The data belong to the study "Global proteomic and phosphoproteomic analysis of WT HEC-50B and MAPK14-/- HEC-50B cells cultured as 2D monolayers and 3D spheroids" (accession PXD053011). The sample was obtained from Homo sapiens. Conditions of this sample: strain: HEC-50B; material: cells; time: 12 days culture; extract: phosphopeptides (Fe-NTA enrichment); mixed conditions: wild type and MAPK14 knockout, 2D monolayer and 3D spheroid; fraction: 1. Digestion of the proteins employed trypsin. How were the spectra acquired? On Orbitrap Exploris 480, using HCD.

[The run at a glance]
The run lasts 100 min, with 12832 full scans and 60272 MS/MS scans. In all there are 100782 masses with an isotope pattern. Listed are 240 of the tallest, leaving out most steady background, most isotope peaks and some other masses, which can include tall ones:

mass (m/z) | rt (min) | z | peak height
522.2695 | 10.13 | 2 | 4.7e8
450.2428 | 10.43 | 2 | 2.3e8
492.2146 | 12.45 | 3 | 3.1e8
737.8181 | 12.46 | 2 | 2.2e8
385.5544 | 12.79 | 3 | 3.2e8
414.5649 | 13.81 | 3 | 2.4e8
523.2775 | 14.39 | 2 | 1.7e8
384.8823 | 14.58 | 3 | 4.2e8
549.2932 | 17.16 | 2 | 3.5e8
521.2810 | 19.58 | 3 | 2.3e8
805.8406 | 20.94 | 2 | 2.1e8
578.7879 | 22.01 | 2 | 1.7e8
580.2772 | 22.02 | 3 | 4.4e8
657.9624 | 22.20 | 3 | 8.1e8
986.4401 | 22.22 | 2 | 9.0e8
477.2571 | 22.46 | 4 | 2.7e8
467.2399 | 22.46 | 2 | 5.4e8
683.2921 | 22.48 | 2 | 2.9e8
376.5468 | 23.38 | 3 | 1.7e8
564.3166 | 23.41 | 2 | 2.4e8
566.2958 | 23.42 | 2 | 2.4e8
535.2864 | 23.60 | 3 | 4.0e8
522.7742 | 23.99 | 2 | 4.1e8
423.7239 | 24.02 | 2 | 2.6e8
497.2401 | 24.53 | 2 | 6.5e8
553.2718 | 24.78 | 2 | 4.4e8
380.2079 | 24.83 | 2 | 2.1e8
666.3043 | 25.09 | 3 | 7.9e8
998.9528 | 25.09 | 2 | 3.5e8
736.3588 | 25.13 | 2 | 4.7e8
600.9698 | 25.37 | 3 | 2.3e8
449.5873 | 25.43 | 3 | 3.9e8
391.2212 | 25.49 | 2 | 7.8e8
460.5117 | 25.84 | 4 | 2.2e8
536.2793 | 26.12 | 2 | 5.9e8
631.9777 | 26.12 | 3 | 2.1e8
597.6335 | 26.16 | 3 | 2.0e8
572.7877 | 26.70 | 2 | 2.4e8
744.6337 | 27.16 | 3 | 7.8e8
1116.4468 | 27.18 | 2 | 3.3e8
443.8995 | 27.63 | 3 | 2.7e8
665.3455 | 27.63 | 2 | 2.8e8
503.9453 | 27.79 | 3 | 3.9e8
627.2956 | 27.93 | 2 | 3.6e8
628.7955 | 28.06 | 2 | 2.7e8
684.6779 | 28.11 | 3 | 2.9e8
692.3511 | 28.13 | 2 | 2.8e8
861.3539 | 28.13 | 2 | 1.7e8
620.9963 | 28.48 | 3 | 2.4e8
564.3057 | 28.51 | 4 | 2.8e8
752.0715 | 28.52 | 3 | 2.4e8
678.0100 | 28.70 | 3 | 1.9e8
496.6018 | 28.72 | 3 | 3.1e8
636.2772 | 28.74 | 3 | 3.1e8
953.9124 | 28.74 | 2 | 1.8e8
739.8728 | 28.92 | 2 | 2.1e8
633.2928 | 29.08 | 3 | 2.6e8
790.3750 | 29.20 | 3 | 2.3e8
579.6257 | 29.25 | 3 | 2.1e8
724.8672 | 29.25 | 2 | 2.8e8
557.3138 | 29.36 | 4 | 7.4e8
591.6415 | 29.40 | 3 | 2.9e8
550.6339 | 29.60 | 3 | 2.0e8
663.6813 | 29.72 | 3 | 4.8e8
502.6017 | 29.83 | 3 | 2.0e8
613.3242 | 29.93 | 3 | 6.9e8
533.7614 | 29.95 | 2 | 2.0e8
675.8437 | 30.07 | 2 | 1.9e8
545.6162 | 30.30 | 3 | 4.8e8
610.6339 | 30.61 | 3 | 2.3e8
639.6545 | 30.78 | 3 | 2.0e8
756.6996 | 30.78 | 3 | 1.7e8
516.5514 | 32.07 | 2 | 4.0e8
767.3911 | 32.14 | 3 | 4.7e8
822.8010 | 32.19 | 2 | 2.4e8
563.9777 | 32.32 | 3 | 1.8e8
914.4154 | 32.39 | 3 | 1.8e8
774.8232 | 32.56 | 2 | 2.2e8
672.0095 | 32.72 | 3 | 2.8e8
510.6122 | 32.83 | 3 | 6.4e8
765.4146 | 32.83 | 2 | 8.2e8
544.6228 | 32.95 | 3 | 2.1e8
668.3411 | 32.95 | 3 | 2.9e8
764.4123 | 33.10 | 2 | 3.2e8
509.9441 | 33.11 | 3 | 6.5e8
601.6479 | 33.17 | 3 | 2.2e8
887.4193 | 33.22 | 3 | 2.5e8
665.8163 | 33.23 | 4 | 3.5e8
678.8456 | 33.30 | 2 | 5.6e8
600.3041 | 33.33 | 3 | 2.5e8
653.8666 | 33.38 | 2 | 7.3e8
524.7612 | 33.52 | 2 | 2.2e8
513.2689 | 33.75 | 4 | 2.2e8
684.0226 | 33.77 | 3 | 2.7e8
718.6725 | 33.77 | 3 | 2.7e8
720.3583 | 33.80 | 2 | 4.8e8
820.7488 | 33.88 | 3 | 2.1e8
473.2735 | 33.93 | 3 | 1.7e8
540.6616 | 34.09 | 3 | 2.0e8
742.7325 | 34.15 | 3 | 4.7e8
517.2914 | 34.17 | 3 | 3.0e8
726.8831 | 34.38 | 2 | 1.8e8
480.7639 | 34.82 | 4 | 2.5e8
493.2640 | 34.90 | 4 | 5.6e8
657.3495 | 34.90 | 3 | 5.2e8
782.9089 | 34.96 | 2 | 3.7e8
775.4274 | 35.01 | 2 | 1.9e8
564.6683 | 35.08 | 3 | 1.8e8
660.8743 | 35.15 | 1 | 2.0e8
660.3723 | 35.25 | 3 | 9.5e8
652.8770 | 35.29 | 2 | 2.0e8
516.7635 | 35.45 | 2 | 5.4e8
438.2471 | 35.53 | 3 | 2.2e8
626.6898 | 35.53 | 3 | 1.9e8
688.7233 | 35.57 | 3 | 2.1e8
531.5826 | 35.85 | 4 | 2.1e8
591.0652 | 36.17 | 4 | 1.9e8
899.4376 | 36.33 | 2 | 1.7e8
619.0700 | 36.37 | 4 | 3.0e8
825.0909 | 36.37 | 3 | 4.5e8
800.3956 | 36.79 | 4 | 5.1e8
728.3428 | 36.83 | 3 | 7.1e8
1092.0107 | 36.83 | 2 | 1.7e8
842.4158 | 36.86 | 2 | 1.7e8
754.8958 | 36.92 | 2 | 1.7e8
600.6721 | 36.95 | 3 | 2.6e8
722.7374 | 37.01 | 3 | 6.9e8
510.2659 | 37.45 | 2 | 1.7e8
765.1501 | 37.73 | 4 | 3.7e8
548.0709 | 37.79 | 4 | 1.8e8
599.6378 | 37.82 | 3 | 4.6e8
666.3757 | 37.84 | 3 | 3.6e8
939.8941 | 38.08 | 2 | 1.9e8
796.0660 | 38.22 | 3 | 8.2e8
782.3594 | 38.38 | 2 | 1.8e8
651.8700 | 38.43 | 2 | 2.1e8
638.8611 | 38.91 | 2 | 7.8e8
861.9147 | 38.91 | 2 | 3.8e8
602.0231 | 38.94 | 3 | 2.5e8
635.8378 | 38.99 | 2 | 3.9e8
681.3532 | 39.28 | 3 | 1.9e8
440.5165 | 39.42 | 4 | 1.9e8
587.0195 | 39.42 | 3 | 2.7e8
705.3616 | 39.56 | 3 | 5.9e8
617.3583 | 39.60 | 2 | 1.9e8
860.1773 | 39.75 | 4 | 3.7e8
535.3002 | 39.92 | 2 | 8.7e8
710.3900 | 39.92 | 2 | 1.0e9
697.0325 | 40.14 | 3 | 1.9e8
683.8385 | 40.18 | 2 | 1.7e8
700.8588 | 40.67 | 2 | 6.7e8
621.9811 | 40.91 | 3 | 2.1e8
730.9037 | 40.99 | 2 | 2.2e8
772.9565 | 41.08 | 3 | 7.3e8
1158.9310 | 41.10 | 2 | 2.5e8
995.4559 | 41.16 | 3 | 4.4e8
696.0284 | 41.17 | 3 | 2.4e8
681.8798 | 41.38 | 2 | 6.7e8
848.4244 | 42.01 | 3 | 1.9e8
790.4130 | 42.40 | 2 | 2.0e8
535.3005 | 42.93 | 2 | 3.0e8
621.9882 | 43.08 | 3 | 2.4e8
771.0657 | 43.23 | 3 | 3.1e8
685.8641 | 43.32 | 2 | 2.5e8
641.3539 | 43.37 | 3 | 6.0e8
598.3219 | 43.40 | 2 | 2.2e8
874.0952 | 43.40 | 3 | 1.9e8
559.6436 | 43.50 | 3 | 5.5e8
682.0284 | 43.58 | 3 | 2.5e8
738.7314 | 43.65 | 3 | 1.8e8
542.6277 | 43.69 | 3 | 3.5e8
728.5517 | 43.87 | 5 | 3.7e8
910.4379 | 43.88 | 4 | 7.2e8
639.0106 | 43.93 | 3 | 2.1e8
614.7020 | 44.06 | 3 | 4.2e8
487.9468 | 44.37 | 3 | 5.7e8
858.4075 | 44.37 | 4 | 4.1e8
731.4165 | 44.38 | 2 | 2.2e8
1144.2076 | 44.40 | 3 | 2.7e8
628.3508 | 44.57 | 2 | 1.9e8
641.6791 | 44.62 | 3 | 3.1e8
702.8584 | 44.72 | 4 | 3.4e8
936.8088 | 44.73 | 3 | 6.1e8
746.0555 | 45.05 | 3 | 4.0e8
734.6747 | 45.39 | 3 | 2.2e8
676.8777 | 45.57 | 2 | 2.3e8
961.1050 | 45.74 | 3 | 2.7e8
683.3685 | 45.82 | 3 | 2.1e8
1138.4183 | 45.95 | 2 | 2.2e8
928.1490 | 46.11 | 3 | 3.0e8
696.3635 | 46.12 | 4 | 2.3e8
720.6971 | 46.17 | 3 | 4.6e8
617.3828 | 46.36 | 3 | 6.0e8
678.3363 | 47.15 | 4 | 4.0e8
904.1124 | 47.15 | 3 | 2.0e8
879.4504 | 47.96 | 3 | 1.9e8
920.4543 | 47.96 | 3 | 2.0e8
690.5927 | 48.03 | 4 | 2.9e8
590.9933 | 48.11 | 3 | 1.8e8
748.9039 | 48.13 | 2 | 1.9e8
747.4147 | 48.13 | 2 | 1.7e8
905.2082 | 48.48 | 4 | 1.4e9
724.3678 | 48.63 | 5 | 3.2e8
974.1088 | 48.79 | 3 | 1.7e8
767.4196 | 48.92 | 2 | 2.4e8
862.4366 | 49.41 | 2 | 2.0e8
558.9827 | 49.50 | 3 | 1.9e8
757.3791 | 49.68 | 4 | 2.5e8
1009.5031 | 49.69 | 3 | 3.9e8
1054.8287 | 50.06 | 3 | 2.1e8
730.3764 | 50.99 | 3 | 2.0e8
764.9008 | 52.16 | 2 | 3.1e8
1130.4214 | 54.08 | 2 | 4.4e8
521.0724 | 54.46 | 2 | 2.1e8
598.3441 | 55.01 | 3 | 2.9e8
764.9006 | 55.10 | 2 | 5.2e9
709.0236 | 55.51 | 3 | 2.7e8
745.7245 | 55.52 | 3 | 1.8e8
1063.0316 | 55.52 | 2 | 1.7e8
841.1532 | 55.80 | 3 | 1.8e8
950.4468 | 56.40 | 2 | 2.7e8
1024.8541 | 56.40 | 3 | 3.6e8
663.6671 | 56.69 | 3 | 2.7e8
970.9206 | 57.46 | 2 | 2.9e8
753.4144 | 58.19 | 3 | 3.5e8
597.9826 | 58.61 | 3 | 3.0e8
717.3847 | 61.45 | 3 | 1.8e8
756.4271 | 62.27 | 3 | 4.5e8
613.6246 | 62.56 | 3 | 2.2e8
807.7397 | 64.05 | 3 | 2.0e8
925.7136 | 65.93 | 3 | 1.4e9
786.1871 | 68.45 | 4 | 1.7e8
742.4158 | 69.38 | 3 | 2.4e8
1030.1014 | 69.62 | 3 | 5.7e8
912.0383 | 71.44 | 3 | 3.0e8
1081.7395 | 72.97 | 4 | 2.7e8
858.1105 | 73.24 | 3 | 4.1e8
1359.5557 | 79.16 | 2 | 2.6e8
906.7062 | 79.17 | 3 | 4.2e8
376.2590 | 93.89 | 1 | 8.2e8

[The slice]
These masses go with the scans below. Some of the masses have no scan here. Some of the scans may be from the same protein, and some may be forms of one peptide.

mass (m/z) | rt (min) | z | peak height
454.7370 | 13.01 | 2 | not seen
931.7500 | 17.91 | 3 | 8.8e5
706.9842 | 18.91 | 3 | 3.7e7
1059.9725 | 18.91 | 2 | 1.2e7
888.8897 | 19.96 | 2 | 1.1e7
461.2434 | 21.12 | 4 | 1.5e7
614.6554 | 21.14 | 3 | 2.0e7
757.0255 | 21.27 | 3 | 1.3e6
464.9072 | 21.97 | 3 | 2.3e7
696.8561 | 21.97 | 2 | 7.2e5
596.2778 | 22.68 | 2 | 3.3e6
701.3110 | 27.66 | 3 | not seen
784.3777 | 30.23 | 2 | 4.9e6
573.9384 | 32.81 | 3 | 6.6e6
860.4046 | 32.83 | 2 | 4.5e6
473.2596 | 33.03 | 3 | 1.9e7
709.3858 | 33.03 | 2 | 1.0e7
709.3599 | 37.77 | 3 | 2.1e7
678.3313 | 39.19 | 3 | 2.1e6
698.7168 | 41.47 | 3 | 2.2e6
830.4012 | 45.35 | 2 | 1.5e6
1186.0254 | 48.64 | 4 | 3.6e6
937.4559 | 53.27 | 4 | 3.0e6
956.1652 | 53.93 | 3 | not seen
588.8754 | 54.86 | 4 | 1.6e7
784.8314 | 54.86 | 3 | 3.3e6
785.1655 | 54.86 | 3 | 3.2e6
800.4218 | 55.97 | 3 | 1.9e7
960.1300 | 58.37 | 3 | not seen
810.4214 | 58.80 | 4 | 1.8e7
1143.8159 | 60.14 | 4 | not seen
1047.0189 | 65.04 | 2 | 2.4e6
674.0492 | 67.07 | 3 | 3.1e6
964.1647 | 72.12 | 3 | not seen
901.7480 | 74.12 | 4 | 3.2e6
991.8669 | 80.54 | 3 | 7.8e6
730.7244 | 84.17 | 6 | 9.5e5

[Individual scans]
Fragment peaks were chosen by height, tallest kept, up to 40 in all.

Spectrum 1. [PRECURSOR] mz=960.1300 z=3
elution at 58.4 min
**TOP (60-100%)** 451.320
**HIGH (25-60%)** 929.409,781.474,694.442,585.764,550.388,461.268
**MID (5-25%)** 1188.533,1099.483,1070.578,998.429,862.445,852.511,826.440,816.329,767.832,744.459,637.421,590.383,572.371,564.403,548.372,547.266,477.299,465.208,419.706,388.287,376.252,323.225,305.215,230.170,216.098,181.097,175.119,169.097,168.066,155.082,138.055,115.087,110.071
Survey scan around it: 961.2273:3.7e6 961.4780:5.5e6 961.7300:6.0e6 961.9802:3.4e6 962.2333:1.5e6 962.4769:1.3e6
Fragment ions:
int(SQ)	216.098
whole tag	305.215
y1	451.320
b2-H3PO4	461.268
y2	550.388
y3	637.421
y4	694.442
y5	781.474
b4	816.329
y6	852.511
b5	929.409
b6-H2O	998.429
y8	1070.578
b7-H2O	1099.483
b8	1188.533
Candidate sequences:
* [TMTpro]-SS[Phospho]PC[Carbamidomethyl]LSTASQMSSVSMASGSVK[TMTpro] picked at isotope +1 (confidence 90%)
* [TMTpro]-S[Phospho]SPC[Carbamidomethyl]LSTASQMSSVSMASGSVK[TMTpro] picked at isotope +1 (confidence 10%)
The fragments leave the site open.
Protein: Calmodulin-regulated spectrin-associated protein 1 (CAMSAP1, Q5T5Y3)

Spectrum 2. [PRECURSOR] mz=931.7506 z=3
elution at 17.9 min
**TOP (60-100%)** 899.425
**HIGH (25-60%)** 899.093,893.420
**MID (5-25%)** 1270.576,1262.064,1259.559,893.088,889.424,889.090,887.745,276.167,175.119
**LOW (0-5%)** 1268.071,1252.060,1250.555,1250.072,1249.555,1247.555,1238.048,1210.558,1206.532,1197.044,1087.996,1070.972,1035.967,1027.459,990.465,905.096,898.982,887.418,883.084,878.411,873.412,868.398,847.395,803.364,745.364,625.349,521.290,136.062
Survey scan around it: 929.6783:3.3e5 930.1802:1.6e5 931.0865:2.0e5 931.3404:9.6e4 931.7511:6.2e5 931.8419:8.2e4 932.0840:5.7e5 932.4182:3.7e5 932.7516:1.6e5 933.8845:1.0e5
Fragment ions:
y1	175.119
y2	276.167
b2	521.290
b11-H3PO4^2	745.364
y15^2	803.364
prec-H3PO4^3	899.093
prec-H3PO4^3 13C	899.425
y9	990.465
y20-H3PO4^2	1087.996
y11	1206.532
b20-H3PO4^2	1210.558
b20^2	1259.559
Candidate sequences:
* [TMTpro]-SESS[Phospho]QREGRGESENAGTNQETR (confidence 50%)
* [TMTpro]-SES[Phospho]SQREGRGESENAGTNQETR (confidence 40%)
The fragments leave the site open.
Protein: Serine/arginine-rich splicing factor 4 (SRSF4, Q08170)

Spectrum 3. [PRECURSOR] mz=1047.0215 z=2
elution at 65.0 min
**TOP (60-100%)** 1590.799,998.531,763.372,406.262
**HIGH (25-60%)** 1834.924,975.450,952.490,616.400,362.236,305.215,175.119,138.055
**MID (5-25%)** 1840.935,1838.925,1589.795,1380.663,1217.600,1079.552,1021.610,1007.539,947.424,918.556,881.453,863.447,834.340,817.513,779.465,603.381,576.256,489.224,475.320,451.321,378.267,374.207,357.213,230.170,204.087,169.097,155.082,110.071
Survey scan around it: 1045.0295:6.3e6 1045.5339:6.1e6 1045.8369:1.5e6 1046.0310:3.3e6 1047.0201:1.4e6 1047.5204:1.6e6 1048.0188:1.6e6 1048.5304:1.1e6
Fragment ions:
y1	175.119
whole tag	305.215
int(PLY)	374.207
a1	378.267
b1	406.262
a2	475.320
b3	616.400
y7-H3PO4	763.372
b4	779.465
y9-H3PO4	975.450
y14-H3PO4	1589.795
Candidate sequences:
* [TMTpro]-TPLYLQPDAYGS[Phospho]LDR (confidence 90%)
Protein: RelA-associated inhibitor (PPP1R13L, Q8WUF5)

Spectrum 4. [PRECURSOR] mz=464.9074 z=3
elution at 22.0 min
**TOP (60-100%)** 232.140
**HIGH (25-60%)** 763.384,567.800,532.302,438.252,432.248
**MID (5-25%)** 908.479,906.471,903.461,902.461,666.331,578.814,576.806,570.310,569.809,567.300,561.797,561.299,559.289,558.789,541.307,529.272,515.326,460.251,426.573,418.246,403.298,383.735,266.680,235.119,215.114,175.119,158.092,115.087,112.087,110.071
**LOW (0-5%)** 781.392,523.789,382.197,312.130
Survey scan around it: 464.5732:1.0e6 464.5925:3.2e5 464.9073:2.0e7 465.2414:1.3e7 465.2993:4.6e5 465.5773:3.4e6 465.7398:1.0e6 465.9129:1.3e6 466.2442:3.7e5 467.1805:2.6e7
Fragment ions:
H immonium	110.071
R-NH3 immonium	112.087
y1-NH3	158.092
y1	175.119
y2-NH3	215.114
y2	232.140
int(PH)	235.119
b2^2	266.680
y7-H3PO4^2	382.197
b4^2	383.735
b5-H3PO4^2	418.246
prec-H3PO4^3	432.248
y4	460.251
b2-NH3	515.326
y5-H3PO4	529.272
b7-H3PO4^2	532.302
y6-H3PO4	666.331
y7-H3PO4	763.384
Candidate sequences:
* [TMTpro]-ARPHS[Phospho]IDGR (confidence 99%)
Protein: Heterogeneous nuclear ribonucleoproteins A2/B1 (HNRNPA2B1, P22626)

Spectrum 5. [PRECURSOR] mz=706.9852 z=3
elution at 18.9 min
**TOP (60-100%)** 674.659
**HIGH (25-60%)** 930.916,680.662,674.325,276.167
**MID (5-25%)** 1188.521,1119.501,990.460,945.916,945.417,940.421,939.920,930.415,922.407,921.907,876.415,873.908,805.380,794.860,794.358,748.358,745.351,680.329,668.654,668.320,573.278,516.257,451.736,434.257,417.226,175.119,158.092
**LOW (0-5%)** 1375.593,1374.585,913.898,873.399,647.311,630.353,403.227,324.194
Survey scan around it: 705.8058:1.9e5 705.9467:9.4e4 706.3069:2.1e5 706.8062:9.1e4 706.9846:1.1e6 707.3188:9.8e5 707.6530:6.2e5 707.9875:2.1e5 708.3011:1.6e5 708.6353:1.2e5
Fragment ions:
y1-NH3	158.092
y1	175.119
y2	276.167
b3^2	324.194
b5^2	417.226
b1	434.257
b6-H3PO4^2	451.736
b7-H3PO4^2	516.257
b8-H3PO4^2	573.278
b3-NH3	630.353
y5	647.311
prec-H3PO4^3	674.325
y6	748.358
y15-H3PO4^2	794.358
y15-H3PO4^2 13C	794.860
y7	805.380
b14-H3PO4^2	873.399
b14-H3PO4^2 13C	873.908
y8	876.415
y9	990.460
y10	1119.501
y11-H3PO4	1188.521
y13-H3PO4	1374.585
y13-H3PO4 13C	1375.593
Candidate sequences:
* [TMTpro]-EGRGES[Phospho]ENAGTNQETR (confidence 99%)
Protein: Serine/arginine-rich splicing factor 4 (SRSF4, Q08170)

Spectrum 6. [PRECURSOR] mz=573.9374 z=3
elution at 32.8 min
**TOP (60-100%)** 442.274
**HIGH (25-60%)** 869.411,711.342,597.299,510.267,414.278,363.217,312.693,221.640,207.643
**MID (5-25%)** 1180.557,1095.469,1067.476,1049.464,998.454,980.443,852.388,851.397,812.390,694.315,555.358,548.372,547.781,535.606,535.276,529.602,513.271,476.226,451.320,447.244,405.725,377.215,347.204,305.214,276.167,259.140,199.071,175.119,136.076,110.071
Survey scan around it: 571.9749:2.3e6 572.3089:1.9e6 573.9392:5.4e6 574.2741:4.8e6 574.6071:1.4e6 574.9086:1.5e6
Fragment ions:
H immonium	110.071
Y immonium	136.076
y1	175.119
b1^2	221.640
y2-NH3	259.140
y2	276.167
whole tag	305.214
b3-H3PO4^2	312.693
y3	347.204
b4-H3PO4^2	377.215
b5-H3PO4^2	405.725
a1	414.278
b1	442.274
y4	510.267
b7-H3PO4^2	513.271
b2	555.358
y5	597.299
y6-NH3	694.315
y6	711.342
y7	812.390
b4	851.397
y8-NH3	852.388
y8	869.411
y9-H2O	980.443
y9	998.454
y10-H3PO4	1067.476
y11-H3PO4	1180.557
Candidate sequences:
* [TMTpro]-HLS[Phospho]EGTNSYATR (confidence 99%)
Protein: MORC family CW-type zinc finger protein 3 (MORC3, Q14149)

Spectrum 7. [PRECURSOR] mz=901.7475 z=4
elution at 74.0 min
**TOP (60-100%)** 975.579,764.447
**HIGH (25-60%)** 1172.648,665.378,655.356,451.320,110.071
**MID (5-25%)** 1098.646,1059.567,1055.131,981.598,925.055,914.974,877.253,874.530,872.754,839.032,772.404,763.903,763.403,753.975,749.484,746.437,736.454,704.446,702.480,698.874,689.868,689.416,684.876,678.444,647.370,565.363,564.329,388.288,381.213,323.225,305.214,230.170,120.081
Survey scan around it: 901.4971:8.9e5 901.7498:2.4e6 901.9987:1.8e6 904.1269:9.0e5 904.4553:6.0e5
Fragment ions:
H immonium	110.071
F immonium	120.081
whole tag	305.214
y1	451.320
b3	564.329
y2	565.363
b4-H2O	647.370
b10-H3PO4^2	655.356
b4	665.378
y3	678.444
b11-H3PO4^2	698.874
int(GLVK[TMTpro])	702.480
y7^2	704.446
a5	736.454
b5-H2O	746.437
y4	749.484
y8^2	753.975
b5	764.447
b12-H3PO4^2	772.404
y10^2	839.032
b15-H3PO4^2	914.974
y12^2	925.055
y6	975.579
y13^2	981.598
y14^2	1055.131
b8-H3PO4	1059.567
y15^2	1098.646
b9-H3PO4	1172.648
Candidate sequences:
* [TMTpro]-TGTTVPES[Phospho]IHSFIGDGLVK[TMTpro]PEALNK[TMTpro] picked at isotope +1 (confidence 98%)
Protein: Serine/threonine-protein kinase mTOR (MTOR, P42345)

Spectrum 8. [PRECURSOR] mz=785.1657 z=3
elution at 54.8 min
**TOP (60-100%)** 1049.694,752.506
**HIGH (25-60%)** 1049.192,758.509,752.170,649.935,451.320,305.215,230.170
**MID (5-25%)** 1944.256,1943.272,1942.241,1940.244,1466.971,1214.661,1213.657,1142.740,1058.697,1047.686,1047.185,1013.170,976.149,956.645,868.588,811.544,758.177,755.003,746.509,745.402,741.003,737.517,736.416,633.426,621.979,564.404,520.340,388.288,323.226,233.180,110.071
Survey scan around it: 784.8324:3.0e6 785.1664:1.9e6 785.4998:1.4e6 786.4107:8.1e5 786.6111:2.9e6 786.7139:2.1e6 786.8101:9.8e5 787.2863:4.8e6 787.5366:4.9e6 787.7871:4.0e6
Fragment ions:
whole tag	305.215
y1	451.320
y2-H3PO4	520.340
y3-H3PO4	633.426
b3^2	649.935
b1	737.517
y4-H3PO4	746.509
prec-H3PO4^3	752.170
prec-H3PO4^3 13C	752.506
b5^2	755.003
b6^2	811.544
y6-H3PO4	956.645
Candidate sequences:
* [TMTpro]-K[TMTpro]K[TMTpro]EPLIIS[Phospho]K[TMTpro] picked at isotope +1 (confidence 90%)
* [TMTpro]-K[TMTpro]K[TMTpro]EPLILS[Phospho]K[TMTpro] picked at isotope +1 (confidence 5%)
I/L variants: identical fragment masses.
Protein: Cadherin-6 (CDH6, P55285) (or a close relative)

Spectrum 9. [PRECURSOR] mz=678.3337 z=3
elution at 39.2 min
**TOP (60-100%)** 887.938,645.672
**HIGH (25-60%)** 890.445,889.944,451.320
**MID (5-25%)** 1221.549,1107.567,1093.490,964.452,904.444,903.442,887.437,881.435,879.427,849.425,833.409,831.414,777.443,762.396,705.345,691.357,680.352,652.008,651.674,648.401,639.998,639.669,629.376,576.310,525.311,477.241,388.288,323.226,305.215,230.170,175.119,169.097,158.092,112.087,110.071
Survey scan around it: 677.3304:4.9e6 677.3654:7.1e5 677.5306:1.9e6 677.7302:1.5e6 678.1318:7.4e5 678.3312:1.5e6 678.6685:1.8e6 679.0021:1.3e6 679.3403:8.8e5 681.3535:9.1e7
Fragment ions:
R-NH3 immonium	112.087
y1-NH3	158.092
y1	175.119
whole tag	305.215
y4	477.241
y5	576.310
prec-H3PO4^3	645.672
b9-H3PO4^2	680.352
y6	705.345
y7	833.409
y8	964.452
y9	1093.490
y10	1221.549
Candidate sequences:
* [TMTpro]-ALS[Phospho]RQEMQEVQSSR (confidence 99%)
Protein: Heterogeneous nuclear ribonucleoproteins A2/B1 (HNRNPA2B1, P22626)

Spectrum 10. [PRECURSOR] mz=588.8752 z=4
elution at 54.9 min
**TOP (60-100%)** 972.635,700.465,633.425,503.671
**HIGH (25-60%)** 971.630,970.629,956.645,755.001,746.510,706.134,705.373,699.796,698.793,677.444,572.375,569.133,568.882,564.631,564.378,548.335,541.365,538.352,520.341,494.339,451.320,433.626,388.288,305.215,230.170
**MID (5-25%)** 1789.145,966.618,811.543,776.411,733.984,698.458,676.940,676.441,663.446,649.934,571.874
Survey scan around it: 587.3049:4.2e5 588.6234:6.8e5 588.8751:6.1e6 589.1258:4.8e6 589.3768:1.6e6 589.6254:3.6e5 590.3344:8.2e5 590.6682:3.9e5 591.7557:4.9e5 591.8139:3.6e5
Fragment ions:
whole tag	305.215
b3^3	433.626
y1	451.320
b5^3	503.671
y2-H3PO4	520.341
b6^3	541.365
prec-H3PO4^4	564.378
prec-H3PO4^4 13C	564.631
y3-H3PO4	633.425
b3^2	649.934
b4^2	698.458
y4-H3PO4	746.510
b5^2	755.001
b6^2	811.543
y6-H3PO4	956.645
Candidate sequences:
* [TMTpro]-K[TMTpro]K[TMTpro]EPLIIS[Phospho]K[TMTpro] (confidence 85%)
* [TMTpro]-K[TMTpro]K[TMTpro]EPLILS[Phospho]K[TMTpro] (confidence 15%)
I/L variants: identical fragment masses.
Protein: Cadherin-6 (CDH6, P55285) (or a close relative)

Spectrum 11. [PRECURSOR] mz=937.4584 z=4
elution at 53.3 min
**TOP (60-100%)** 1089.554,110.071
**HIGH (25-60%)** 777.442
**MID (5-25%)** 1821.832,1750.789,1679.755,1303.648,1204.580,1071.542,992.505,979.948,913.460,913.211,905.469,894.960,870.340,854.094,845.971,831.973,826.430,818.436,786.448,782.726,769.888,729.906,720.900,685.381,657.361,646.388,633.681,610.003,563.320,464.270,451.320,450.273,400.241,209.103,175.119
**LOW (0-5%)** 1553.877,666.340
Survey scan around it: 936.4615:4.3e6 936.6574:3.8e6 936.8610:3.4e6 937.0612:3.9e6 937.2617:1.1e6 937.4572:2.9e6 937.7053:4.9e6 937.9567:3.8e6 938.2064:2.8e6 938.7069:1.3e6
Fragment ions:
H immonium	110.071
y1	175.119
int(HA)	209.103
b5-H3PO4^2	400.241
b6-H3PO4^2	464.270
b8-H3PO4^2	563.320
y6	646.388
b15^3	666.340
b10-H3PO4^2	685.381
b11-H3PO4^2	720.900
b11^2	769.888
b12-H3PO4^2	777.442
y8	818.436
b12^2	826.430
b13-H3PO4^2	845.971
b13^2	894.960
y9	905.469
y19^2	979.948
y10	992.505
y11-H2O	1071.542
y11	1089.554
y12	1204.580
y13	1303.648
b12-H3PO4	1553.877
y16	1679.755
y17	1750.789
y18	1821.832
Candidate sequences:
* [TMTpro]-T[Phospho]RPASQPTPFALHHAASC[Carbamidomethyl]EVDPSSGDSISLAR (confidence 55%)
* [TMTpro]-TRPAS[Phospho]QPTPFALHHAASC[Carbamidomethyl]EVDPSSGDSISLAR (confidence 45%)
The fragments leave the site open.
Protein: Calmodulin-regulated spectrin-associated protein 1 (CAMSAP1, Q5T5Y3)

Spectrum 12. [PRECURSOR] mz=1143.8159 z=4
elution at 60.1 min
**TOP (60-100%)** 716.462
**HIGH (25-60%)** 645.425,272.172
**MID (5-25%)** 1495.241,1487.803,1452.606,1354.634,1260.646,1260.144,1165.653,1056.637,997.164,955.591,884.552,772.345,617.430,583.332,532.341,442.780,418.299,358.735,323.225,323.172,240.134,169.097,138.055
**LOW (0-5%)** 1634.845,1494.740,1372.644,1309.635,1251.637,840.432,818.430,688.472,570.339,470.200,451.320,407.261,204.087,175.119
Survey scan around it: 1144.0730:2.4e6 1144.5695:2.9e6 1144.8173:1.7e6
Fragment ions:
int(AP)	169.097
y1	175.119
int(APA)	240.134
b2	532.341
a3	617.430
b3	645.425
a4	688.472
b4	716.462
b6	884.552
b7	955.591
Candidate sequences:
* [TMTpro]-VQLAPAAAMDEVTFRS[Phospho]DTVLSDVHLYT[Phospho]PNHRHLM[Oxidation]VR picked at isotope +2 (confidence 10%)
* [TMTpro]-VQLAPAAAMDEVTFRSDTVLS[Phospho]DVHLYT[Phospho]PNHRHLM[Oxidation]VR picked at isotope +2 (confidence 10%)
* [TMTpro]-VQLAPAAAMDEVTFRS[Phospho]DTVLS[Phospho]DVHLYTPNHRHLM[Oxidation]VR picked at isotope +2 (confidence 5%)
* anything else (confidence 75%)
The fragments leave the site open.
Protein: Methyltransferase-like protein 22 (METTL22, Q9BUU2), if the peptide is right

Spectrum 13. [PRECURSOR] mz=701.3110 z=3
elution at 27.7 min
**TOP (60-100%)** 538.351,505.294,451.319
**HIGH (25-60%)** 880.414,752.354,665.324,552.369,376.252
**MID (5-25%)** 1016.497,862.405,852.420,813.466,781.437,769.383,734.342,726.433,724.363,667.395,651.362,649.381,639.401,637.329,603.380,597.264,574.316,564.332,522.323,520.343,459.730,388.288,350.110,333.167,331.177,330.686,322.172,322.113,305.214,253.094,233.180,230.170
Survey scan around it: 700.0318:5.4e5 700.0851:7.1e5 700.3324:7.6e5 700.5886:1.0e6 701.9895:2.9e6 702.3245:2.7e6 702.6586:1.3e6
Fragment ions:
whole tag	305.214
b1	376.252
y1	451.319
b2	505.294
y2-H2O	520.343
y2	538.351
a3	637.329
y3-H2O	649.381
b3	665.324
y3	667.395
a4	724.363
b4-H2O	734.342
b4	752.354
y4	781.437
a5	852.420
b5-H2O	862.405
b5	880.414
Candidate sequences:
* [TMTpro]-AEC[Carbamidomethyl]SQC[Carbamidomethyl]S[Phospho]NNESK[TMTpro] (confidence 99%)
Protein: MORC family CW-type zinc finger protein 3 (MORC3, Q14149)

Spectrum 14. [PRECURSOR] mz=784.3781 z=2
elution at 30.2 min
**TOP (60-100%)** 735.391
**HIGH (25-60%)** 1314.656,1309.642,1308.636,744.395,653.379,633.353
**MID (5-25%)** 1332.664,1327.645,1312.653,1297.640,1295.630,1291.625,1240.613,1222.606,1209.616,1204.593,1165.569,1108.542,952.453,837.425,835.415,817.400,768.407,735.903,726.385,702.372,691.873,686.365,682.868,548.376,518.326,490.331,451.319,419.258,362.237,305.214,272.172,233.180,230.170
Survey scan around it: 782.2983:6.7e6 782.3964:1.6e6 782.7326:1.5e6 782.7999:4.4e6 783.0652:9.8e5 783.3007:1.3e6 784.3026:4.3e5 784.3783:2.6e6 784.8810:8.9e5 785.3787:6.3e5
Fragment ions:
whole tag	305.214
b1	362.237
b2	419.258
a3	490.331
b3	518.326
b4	633.353
y3	653.379
b8-H3PO4^2	682.868
b5-H3PO4	702.372
prec-H3PO4^2	735.391
y4	768.407
b6-H3PO4	817.400
y5-H3PO4	837.425
y6-H3PO4	952.453
y8-H3PO4	1108.542
Candidate sequences:
* [TMTpro]-GGVDS[Phospho]DK[TMTpro]DS (confidence 99%)
Protein: Cadherin-6 (CDH6, P55285)

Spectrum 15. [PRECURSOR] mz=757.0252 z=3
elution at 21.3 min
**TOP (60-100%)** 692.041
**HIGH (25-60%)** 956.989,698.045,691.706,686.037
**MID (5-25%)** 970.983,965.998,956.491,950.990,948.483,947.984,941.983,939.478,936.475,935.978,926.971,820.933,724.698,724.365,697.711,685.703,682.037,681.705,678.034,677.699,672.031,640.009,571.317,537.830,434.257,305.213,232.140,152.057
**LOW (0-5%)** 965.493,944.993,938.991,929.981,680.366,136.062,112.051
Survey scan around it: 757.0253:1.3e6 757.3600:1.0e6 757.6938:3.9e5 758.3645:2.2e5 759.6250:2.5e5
Fragment ions:
y2	232.140
whole tag	305.213
b1	434.257
b4^2	537.830
b2	571.317
b7-H3PO4^2	680.366
prec-H3PO4^3	724.365
prec-H3PO4^3 13C	724.698
Candidate sequences:
* [TMTpro]-EHAK[TMTpro]SES[Phospho]S[Phospho]QREGR (confidence 35%)
* [TMTpro]-EHAK[TMTpro]S[Phospho]ESS[Phospho]QREGR (confidence 30%)
* [TMTpro]-EHAK[TMTpro]S[Phospho]ES[Phospho]SQREGR (confidence 25%)
The fragments leave the site open.
Protein: Serine/arginine-rich splicing factor 4 (SRSF4, Q08170)

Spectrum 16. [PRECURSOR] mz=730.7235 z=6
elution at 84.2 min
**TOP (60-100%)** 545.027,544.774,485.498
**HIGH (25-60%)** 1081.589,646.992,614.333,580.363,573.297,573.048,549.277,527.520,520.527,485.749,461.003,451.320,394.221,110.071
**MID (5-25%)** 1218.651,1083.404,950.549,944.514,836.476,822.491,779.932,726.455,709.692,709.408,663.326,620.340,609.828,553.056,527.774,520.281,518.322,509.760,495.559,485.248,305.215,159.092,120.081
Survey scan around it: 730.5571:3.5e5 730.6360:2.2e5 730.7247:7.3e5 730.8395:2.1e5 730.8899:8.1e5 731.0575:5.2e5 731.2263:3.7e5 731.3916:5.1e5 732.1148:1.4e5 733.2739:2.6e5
Fragment ions:
H immonium	110.071
whole tag	305.215
b4-H3PO4^2	394.221
y1	451.320
y2	580.363
y7^2	609.828
b11^3	646.992
y3	709.408
y10^2	779.932
y4	822.491
y11^2	836.476
y13^2	944.514
y5	950.549
y6	1081.589
y7	1218.651
Candidate sequences:
* [TMTpro]-REQS[Phospho]PSQHGK[TMTpro]DPASLLASELVQLHMQLEEK[TMTpro] picked at isotope +1 (confidence 85%)
* anything else (confidence 15%)
Protein: Calmodulin-regulated spectrin-associated protein 1 (CAMSAP1, Q5T5Y3)

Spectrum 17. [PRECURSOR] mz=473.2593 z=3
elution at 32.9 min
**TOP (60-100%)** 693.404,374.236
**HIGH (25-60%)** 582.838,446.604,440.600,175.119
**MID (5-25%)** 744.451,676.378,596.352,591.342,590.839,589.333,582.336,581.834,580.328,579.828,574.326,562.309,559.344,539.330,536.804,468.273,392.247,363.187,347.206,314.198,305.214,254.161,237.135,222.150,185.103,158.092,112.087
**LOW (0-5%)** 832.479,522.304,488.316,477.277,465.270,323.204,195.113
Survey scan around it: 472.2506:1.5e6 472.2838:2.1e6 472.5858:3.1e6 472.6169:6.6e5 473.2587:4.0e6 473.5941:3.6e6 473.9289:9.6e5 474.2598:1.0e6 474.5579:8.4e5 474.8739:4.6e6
Fragment ions:
R-NH3 immonium	112.087
y1-NH3	158.092
y1	175.119
int(PR)	254.161
whole tag	305.214
b3-H3PO4^2	314.198
y7^2	347.206
b3^2	363.187
prec-H3PO4^3	440.600
y9-NH3^2	465.270
b7-H3PO4^2	468.273
y5-NH3	522.304
y5	539.330
int(PRPGPG)	562.309
y6	596.352
y7-NH3	676.378
y7	693.404
y8-NH3	832.479
Candidate sequences:
* [TMTpro]-S[Phospho]PRPGPGPLR (confidence 99%)
Protein: RelA-associated inhibitor (PPP1R13L, Q8WUF5)

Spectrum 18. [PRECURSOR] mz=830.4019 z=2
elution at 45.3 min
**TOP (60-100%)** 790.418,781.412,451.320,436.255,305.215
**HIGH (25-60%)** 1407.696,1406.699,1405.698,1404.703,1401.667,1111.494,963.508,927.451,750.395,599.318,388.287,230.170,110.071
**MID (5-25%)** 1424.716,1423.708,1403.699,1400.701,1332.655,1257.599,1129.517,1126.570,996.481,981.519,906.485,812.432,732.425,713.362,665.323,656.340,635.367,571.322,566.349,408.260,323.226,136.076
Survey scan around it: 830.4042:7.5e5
Fragment ions:
Y immonium	136.076
whole tag	305.215
a1	408.260
b1	436.255
y1	451.320
y2	566.349
a2	571.322
b2	599.318
y3-H3PO4	635.367
b3	656.340
b4	713.362
y4-H3PO4	750.395
prec-H3PO4^2	781.412
b5	812.432
y6-H3PO4	906.485
b6	927.451
y7-H3PO4	963.508
b7-H3PO4	996.481
y8-H3PO4	1126.570
Candidate sequences:
* [TMTpro]-MYGGVDS[Phospho]DK[TMTpro] (confidence 99%)
Protein: Cadherin-6 (CDH6, P55285)

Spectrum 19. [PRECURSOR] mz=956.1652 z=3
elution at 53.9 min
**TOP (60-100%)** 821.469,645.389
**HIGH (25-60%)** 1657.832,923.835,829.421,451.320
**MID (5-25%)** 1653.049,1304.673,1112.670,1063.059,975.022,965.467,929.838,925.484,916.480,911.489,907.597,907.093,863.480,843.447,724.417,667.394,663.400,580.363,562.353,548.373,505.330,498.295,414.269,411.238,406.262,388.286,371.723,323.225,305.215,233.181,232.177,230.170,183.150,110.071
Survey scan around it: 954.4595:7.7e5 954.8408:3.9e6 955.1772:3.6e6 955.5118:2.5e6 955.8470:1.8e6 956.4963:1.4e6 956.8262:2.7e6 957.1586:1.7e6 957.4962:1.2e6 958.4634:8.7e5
Fragment ions: nothing assigned
Candidate sequences: unknown

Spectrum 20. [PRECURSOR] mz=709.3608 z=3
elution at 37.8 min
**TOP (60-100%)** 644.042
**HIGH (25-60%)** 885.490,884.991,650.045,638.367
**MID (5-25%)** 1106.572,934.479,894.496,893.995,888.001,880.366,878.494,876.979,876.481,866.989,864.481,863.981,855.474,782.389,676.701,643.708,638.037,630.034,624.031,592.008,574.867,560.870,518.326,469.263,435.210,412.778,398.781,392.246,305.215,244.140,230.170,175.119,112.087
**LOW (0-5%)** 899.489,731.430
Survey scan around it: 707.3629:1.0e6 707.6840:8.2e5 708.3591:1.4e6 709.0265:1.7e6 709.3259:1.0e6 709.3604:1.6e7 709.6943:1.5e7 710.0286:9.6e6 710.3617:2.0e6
Fragment ions:
R-NH3 immonium	112.087
y1	175.119
y2-H3PO4	244.140
whole tag	305.215
b1	392.246
b2^2	412.778
b4^2	518.326
b5^2	574.867
prec-H3PO4^3	676.701
b8^2	731.430
y7-H3PO4	880.366
Candidate sequences:
* [TMTpro]-SK[TMTpro]PNLPSES[Phospho]RS[Phospho]R (confidence 60%)
* [TMTpro]-SK[TMTpro]PNLPS[Phospho]ESRS[Phospho]R (confidence 25%)
* [TMTpro]-SK[TMTpro]PNLPS[Phospho]ES[Phospho]RSR (confidence 10%)
The fragments leave the site open.
Protein: Serine/arginine-rich splicing factor 4 (SRSF4, Q08170)

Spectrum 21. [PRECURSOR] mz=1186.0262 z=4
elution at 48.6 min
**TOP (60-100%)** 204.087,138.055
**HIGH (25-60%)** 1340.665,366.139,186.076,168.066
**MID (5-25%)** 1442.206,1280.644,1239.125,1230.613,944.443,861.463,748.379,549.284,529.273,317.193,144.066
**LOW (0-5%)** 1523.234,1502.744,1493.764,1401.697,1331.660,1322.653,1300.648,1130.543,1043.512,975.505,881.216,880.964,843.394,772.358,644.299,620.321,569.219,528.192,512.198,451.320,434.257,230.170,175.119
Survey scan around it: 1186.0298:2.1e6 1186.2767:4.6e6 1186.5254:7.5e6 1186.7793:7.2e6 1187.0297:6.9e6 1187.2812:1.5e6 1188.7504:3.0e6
Fragment ions:
ox HexNAc fragment	138.055
ox HexNAc fragment	144.066
ox HexNAc-2H2O	168.066
y1	175.119
ox HexNAc-H2O	186.076
ox HexNAc	204.087
y3	317.193
ox HexHexNAc	366.139
b1	434.257
ox HexHexNAcFuc	512.198
ox Hex2HexNAc	528.192
y5	529.273
b2	549.284
b3	620.321
y6	644.299
b4	748.379
y7	772.358
y8	843.394
b5	861.463
y9	944.443
b6	975.505
y10	1043.512
y11	1130.543
Y0^2	1239.125
y13	1300.648
Y1^2	1340.665
y14	1401.697
Y2^2	1442.206
y15	1502.744
Y3^2	1523.234
Candidate sequences:
* [TMTpro]-EDAQINTTIGSVTAQDPDAAR with an N-glycan of about 2264 Da, composition not settled (confidence 90%)
Protein: Cadherin-6 (CDH6, P55285)

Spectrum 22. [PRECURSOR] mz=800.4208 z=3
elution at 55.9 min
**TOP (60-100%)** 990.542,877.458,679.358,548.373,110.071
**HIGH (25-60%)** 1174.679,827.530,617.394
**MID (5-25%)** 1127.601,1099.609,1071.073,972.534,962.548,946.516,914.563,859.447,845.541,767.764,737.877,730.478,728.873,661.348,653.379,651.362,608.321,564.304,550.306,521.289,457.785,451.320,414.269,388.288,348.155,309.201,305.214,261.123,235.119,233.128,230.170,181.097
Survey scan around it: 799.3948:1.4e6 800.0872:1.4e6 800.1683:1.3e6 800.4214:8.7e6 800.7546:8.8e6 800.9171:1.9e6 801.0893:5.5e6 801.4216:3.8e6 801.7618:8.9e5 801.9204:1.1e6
Fragment ions:
H immonium	110.071
int(PY-CO)	233.128
int(HP)	235.119
int(PY)	261.123
whole tag	305.214
y3-H3PO4^2	309.201
int(PYS)	348.155
y5-H3PO4^2	414.269
y1	451.320
y6-H3PO4^2	457.785
b2	521.289
y2	548.373
b8^2	564.304
b3	608.321
y3-H3PO4	617.394
a4	651.362
b4-H2O	661.348
b4	679.358
b11-H2O^2	728.873
y4-H3PO4	730.478
b11^2	737.877
prec-H3PO4^3	767.764
y5-H3PO4	827.530
b6-H2O	859.447
b6	877.458
y6-H3PO4	914.563
a7	962.548
b7-H2O	972.534
b7	990.542
a8	1099.609
b8	1127.601
y8-H3PO4	1174.679
Candidate sequences:
* [TMTpro]-SESAPTLHPYSPLS[Phospho]PK[TMTpro] (confidence 99%)
Protein: RelA-associated inhibitor (PPP1R13L, Q8WUF5)

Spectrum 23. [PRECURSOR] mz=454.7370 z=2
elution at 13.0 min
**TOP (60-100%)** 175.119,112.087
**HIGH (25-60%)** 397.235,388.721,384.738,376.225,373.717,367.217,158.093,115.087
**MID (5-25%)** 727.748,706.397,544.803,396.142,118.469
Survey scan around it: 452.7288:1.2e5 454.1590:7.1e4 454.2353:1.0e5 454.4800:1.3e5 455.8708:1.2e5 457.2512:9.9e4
Fragment ions: nothing assigned
Candidate sequences: no confident match

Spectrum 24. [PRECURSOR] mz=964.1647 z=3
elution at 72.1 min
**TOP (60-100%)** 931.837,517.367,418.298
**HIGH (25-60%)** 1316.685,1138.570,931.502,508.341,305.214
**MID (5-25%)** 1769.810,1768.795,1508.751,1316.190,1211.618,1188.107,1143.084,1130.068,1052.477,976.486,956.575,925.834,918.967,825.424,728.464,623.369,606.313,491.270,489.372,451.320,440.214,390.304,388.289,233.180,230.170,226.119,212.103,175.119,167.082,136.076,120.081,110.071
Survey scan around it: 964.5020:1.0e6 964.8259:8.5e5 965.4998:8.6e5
Fragment ions:
int(PN)	212.103
whole tag	305.214
a1	390.304
b1	418.298
int(PNID)	440.214
y1	451.320
a2	489.372
y6^2	491.270
y2	508.341
b2	517.367
y8^2	606.313
y3	623.369
b4	728.464
y5	825.424
y15-H3PO4^2	918.967
prec-H3PO4^3	931.502
prec-H3PO4^3 13C	931.837
b6	956.575
y16-H3PO4^2	976.486
y19-H3PO4^2	1138.570
b19-H3PO4^2	1143.084
y20-H3PO4^2	1188.107
y8	1211.618
y11-H3PO4	1508.751
Candidate sequences:
* [TMTpro]-IVPNIDAGSIIS[Phospho]DTERSDDGK[TMTpro] (confidence 55%)
* [TMTpro]-IVPNIDAGS[Phospho]IISDTERSDDGK[TMTpro] (confidence 45%)
The fragments leave the site open.
Protein: Neurobeachin (NBEA, Q8NFP9)

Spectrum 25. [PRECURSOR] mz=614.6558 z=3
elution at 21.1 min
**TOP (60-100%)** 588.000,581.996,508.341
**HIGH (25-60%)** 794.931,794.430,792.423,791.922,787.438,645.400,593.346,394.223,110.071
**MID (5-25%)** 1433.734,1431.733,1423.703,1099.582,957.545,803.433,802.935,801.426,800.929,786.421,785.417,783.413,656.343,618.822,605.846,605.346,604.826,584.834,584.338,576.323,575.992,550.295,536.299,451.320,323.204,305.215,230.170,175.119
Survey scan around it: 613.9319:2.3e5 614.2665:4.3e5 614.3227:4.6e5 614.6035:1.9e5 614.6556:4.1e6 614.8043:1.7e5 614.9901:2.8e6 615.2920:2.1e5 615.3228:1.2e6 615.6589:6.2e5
Fragment ions:
H immonium	110.071
whole tag	305.215
y3^2	323.204
b4-H3PO4^2	394.223
y1	451.320
y2	508.341
b7-H3PO4^2	550.295
prec-H3PO4^3	581.996
b8-H3PO4^2	618.822
y3	645.400
b4-H3PO4	787.438
y6	957.545
b7-H3PO4	1099.582
Candidate sequences:
* [TMTpro]-REQS[Phospho]PSQHGK[TMTpro] (confidence 90%)
Protein: Calmodulin-regulated spectrin-associated protein 1 (CAMSAP1, Q5T5Y3)

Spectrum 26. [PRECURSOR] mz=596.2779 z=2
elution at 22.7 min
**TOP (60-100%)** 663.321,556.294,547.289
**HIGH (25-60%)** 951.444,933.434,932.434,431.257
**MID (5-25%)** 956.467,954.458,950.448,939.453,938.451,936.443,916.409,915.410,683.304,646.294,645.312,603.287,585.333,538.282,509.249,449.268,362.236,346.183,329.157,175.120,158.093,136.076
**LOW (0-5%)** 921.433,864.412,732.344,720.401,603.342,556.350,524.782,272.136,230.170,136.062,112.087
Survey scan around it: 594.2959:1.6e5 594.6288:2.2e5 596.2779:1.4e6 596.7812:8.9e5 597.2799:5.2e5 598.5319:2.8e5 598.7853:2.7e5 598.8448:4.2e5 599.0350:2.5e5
Fragment ions:
R-NH3 immonium	112.087
Y immonium	136.076
y1-NH3	158.093
y1	175.120
y3-NH3	272.136
y4-NH3	329.157
y4	346.183
b1	362.236
b2-H3PO4	431.257
y5	509.249
prec-H3PO4^2	547.289
b4-H3PO4	585.333
y7-NH3	646.294
y7	663.321
b4	683.304
y8-H3PO4	732.344
Candidate sequences:
* [TMTpro]-GS[Phospho]PGYGGGR (confidence 99%)
Protein: Heterogeneous nuclear ribonucleoproteins A2/B1 (HNRNPA2B1, P22626)

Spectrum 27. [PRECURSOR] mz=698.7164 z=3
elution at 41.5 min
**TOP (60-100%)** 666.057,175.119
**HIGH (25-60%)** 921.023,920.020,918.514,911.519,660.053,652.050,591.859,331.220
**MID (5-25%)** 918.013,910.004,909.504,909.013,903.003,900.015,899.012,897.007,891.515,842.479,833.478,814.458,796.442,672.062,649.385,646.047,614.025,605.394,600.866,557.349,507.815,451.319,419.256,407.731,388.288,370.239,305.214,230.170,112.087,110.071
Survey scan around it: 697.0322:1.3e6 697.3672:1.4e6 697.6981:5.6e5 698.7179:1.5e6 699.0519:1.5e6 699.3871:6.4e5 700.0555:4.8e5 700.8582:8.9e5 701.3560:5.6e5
Fragment ions:
R-NH3 immonium	112.087
y1	175.119
whole tag	305.214
y2	331.220
y7^2	407.731
b1	419.256
b3^2	507.815
b4^2	557.349
b5-H3PO4^2	591.859
prec-H3PO4^3	666.057
y7-H2O	796.442
y7	814.458
b10-H3PO4^2	833.478
b11-H3PO4^2	911.519
Candidate sequences:
* [TMTpro]-NYK[TMTpro]VS[Phospho]PLASDRR (confidence 90%)
* [TMTpro]-NYK[TMTpro]VSPLAS[Phospho]DRR (confidence 5%)
The fragments leave the site open.
Protein: RelA-associated inhibitor (PPP1R13L, Q8WUF5)

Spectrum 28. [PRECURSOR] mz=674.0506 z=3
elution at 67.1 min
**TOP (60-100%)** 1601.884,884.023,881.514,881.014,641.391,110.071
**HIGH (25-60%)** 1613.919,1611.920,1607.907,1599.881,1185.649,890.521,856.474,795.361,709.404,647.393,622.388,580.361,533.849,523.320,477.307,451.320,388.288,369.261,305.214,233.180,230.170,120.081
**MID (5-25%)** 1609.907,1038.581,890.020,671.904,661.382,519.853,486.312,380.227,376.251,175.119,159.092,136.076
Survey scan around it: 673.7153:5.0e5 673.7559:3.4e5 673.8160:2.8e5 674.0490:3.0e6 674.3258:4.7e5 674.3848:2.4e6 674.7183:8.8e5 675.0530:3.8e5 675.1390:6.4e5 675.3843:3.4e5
Fragment ions:
F immonium	120.081
whole tag	305.214
b1^2	369.261
y1	451.320
b3-H3PO4^2	477.307
b4-H3PO4^2	533.849
y2	580.361
prec-H3PO4^3	641.391
b6-H3PO4^2	671.904
y3	709.404
y4	856.474
y6-H3PO4	1038.581
y7-H3PO4	1185.649
Candidate sequences:
* [TMTpro]-K[TMTpro]FS[Phospho]IFEEK[TMTpro] (confidence 99%)
Protein: RWD domain-containing protein 2B (RWDD2B, P57060)

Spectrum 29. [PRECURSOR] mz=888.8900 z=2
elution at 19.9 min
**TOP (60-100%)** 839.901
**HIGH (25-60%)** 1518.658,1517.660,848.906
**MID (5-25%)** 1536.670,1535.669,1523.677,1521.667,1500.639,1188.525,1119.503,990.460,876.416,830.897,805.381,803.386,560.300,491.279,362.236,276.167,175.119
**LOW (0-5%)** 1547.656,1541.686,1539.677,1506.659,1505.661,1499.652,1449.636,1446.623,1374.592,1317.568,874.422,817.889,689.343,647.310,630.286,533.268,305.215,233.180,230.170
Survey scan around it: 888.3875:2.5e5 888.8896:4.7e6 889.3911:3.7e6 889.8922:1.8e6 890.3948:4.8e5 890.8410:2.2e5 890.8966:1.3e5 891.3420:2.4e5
Relative to scan 5, the neutral mass is about 342.17 Da lighter. Shared peaks include scan 5's y1, y2, y5, y7, y8, y9 and y10.
Fragment ions:
y1	175.119
y2	276.167
whole tag	305.215
b1	362.236
b2	491.279
y4	533.268
b3-H3PO4	560.300
a3	630.286
y5	647.310
b4-H3PO4	689.343
b5-H3PO4	803.386
y7	805.381
prec-H3PO4^2	839.901
b6-H3PO4	874.422
y8	876.416
y9	990.460
y10	1119.503
y11-H3PO4	1188.525
y12-H3PO4	1317.568
Candidate sequences:
* [TMTpro]-GES[Phospho]ENAGTNQETR (confidence 99%)
Protein: Serine/arginine-rich splicing factor 4 (SRSF4, Q08170)

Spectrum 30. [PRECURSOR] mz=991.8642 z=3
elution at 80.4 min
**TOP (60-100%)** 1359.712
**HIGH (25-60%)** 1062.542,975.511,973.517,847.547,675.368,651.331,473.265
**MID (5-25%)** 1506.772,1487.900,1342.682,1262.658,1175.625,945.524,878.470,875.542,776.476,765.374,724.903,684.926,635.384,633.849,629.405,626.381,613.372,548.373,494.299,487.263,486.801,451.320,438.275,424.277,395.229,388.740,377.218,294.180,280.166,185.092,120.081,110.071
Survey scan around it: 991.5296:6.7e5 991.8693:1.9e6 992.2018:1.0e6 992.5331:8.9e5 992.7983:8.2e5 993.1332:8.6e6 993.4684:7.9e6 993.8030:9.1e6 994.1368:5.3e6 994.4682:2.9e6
Fragment ions: nothing assigned
Candidate sequences: none found

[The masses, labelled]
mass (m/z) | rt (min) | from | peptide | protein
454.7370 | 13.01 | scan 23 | no label | -
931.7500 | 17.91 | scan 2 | [TMTpro]-SESS[Phospho]QREGRGESENAGTNQETR (site uncertain) | SRSF4
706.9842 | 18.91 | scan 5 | [TMTpro]-EGRGES[Phospho]ENAGTNQETR | SRSF4
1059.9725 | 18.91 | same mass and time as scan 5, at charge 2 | [TMTpro]-EGRGES[Phospho]ENAGTNQETR | SRSF4
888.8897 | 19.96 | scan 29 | [TMTpro]-GES[Phospho]ENAGTNQETR | SRSF4
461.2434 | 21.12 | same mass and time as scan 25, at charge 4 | [TMTpro]-REQS[Phospho]PSQHGK[TMTpro] | CAMSAP1
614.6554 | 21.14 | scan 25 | [TMTpro]-REQS[Phospho]PSQHGK[TMTpro] | CAMSAP1
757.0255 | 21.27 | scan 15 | [TMTpro]-EHAK[TMTpro]SES[Phospho]S[Phospho]QREGR (site uncertain) | SRSF4
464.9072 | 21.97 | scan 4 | [TMTpro]-ARPHS[Phospho]IDGR | HNRNPA2B1
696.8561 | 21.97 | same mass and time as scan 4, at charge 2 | [TMTpro]-ARPHS[Phospho]IDGR | HNRNPA2B1
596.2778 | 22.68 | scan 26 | [TMTpro]-GS[Phospho]PGYGGGR | HNRNPA2B1
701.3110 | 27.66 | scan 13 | [TMTpro]-AEC[Carbamidomethyl]SQC[Carbamidomethyl]S[Phospho]NNESK[TMTpro] | MORC3
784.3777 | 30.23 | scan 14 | [TMTpro]-GGVDS[Phospho]DK[TMTpro]DS | CDH6
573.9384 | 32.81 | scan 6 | [TMTpro]-HLS[Phospho]EGTNSYATR | MORC3
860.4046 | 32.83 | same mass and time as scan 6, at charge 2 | [TMTpro]-HLS[Phospho]EGTNSYATR | MORC3
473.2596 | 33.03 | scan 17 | [TMTpro]-S[Phospho]PRPGPGPLR | PPP1R13L
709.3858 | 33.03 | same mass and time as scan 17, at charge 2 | [TMTpro]-S[Phospho]PRPGPGPLR | PPP1R13L
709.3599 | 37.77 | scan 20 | [TMTpro]-SK[TMTpro]PNLPSES[Phospho]RS[Phospho]R (site uncertain) | SRSF4
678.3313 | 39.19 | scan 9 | [TMTpro]-ALS[Phospho]RQEMQEVQSSR | HNRNPA2B1
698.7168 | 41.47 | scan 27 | [TMTpro]-NYK[TMTpro]VS[Phospho]PLASDRR (site uncertain) | PPP1R13L
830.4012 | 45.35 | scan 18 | [TMTpro]-MYGGVDS[Phospho]DK[TMTpro] | CDH6
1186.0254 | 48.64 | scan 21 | [TMTpro]-EDAQINTTIGSVTAQDPDAAR plus an N-glycan near 2264 Da; its composition is open | CDH6
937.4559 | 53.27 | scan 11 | [TMTpro]-T[Phospho]RPASQPTPFALHHAASC[Carbamidomethyl]EVDPSSGDSISLAR (site uncertain) | CAMSAP1
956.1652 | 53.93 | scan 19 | no label | -
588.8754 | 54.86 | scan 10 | [TMTpro]-K[TMTpro]K[TMTpro]EPLIIS[Phospho]K[TMTpro] | CDH6 (or a close relative)
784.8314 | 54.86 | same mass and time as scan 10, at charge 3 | [TMTpro]-K[TMTpro]K[TMTpro]EPLIIS[Phospho]K[TMTpro] | CDH6 (or a close relative)
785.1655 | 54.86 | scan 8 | [TMTpro]-K[TMTpro]K[TMTpro]EPLIIS[Phospho]K[TMTpro] picked at isotope +1 | CDH6 (or a close relative)
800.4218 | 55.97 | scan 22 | [TMTpro]-SESAPTLHPYSPLS[Phospho]PK[TMTpro] | PPP1R13L
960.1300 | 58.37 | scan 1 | [TMTpro]-SS[Phospho]PC[Carbamidomethyl]LSTASQMSSVSMASGSVK[TMTpro] picked at isotope +1 (site uncertain) | CAMSAP1
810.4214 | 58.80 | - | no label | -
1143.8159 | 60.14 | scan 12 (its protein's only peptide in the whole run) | [TMTpro]-VQLAPAAAMDEVTFRS[Phospho]DTVLSDVHLYT[Phospho]PNHRHLM[Oxidation]VR picked at isotope +2 (only a guess) | METTL22, if the peptide is right (rests on one peptide)
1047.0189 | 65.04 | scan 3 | [TMTpro]-TPLYLQPDAYGS[Phospho]LDR | PPP1R13L
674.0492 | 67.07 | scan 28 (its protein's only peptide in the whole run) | [TMTpro]-K[TMTpro]FS[Phospho]IFEEK[TMTpro] | RWDD2B (rests on one peptide)
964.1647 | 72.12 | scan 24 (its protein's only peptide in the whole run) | [TMTpro]-IVPNIDAGSIIS[Phospho]DTERSDDGK[TMTpro] (site uncertain) | NBEA (rests on one peptide)
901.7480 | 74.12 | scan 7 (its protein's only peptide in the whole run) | [TMTpro]-TGTTVPES[Phospho]IHSFIGDGLVK[TMTpro]PEALNK[TMTpro] picked at isotope +1 | MTOR (rests on one peptide)
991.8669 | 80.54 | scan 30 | no label | -
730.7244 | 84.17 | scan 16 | [TMTpro]-REQS[Phospho]PSQHGK[TMTpro]DPASLLASELVQLHMQLEEK[TMTpro] picked at isotope +1 | CAMSAP1

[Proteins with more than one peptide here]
- Scans 1, 11, 16 and 25: 4 peptides of Calmodulin-regulated spectrin-associated protein 1 (CAMSAP1, Q5T5Y3). These scans cover residues 466-497, 792-813 and 859-888 of its 1602 residues.
- Scans 2, 5, 15, 20 and 29: 5 peptides of Serine/arginine-rich splicing factor 4 (SRSF4, Q08170). These scans cover residues 416-441 and 450-461 of its 494 residues.
- Scans 3, 17, 22 and 27: 4 peptides of RelA-associated inhibitor (PPP1R13L, Q8WUF5). These scans cover residues 100-115, 123-137, 158-167 and 312-323 of its 828 residues.
- Scans 4, 9 and 26: 3 peptides of Heterogeneous nuclear ribonucleoproteins A2/B1 (HNRNPA2B1, P22626). These scans cover residues 81-89, 187-200 and 258-266 of its 353 residues.
- Scans 6 and 13: 2 peptides of MORC family CW-type zinc finger protein 3 (MORC3, Q14149). These scans cover residues 512-523 and 795-806 of its 939 residues.
- Scans 8, 10, 14, 18 and 21: 4 peptides of Cadherin-6 (CDH6, P55285). These scans cover residues 394-414, 641-649 and 780-790 of its 790 residues. 1 of the peptides could also come from a close relative.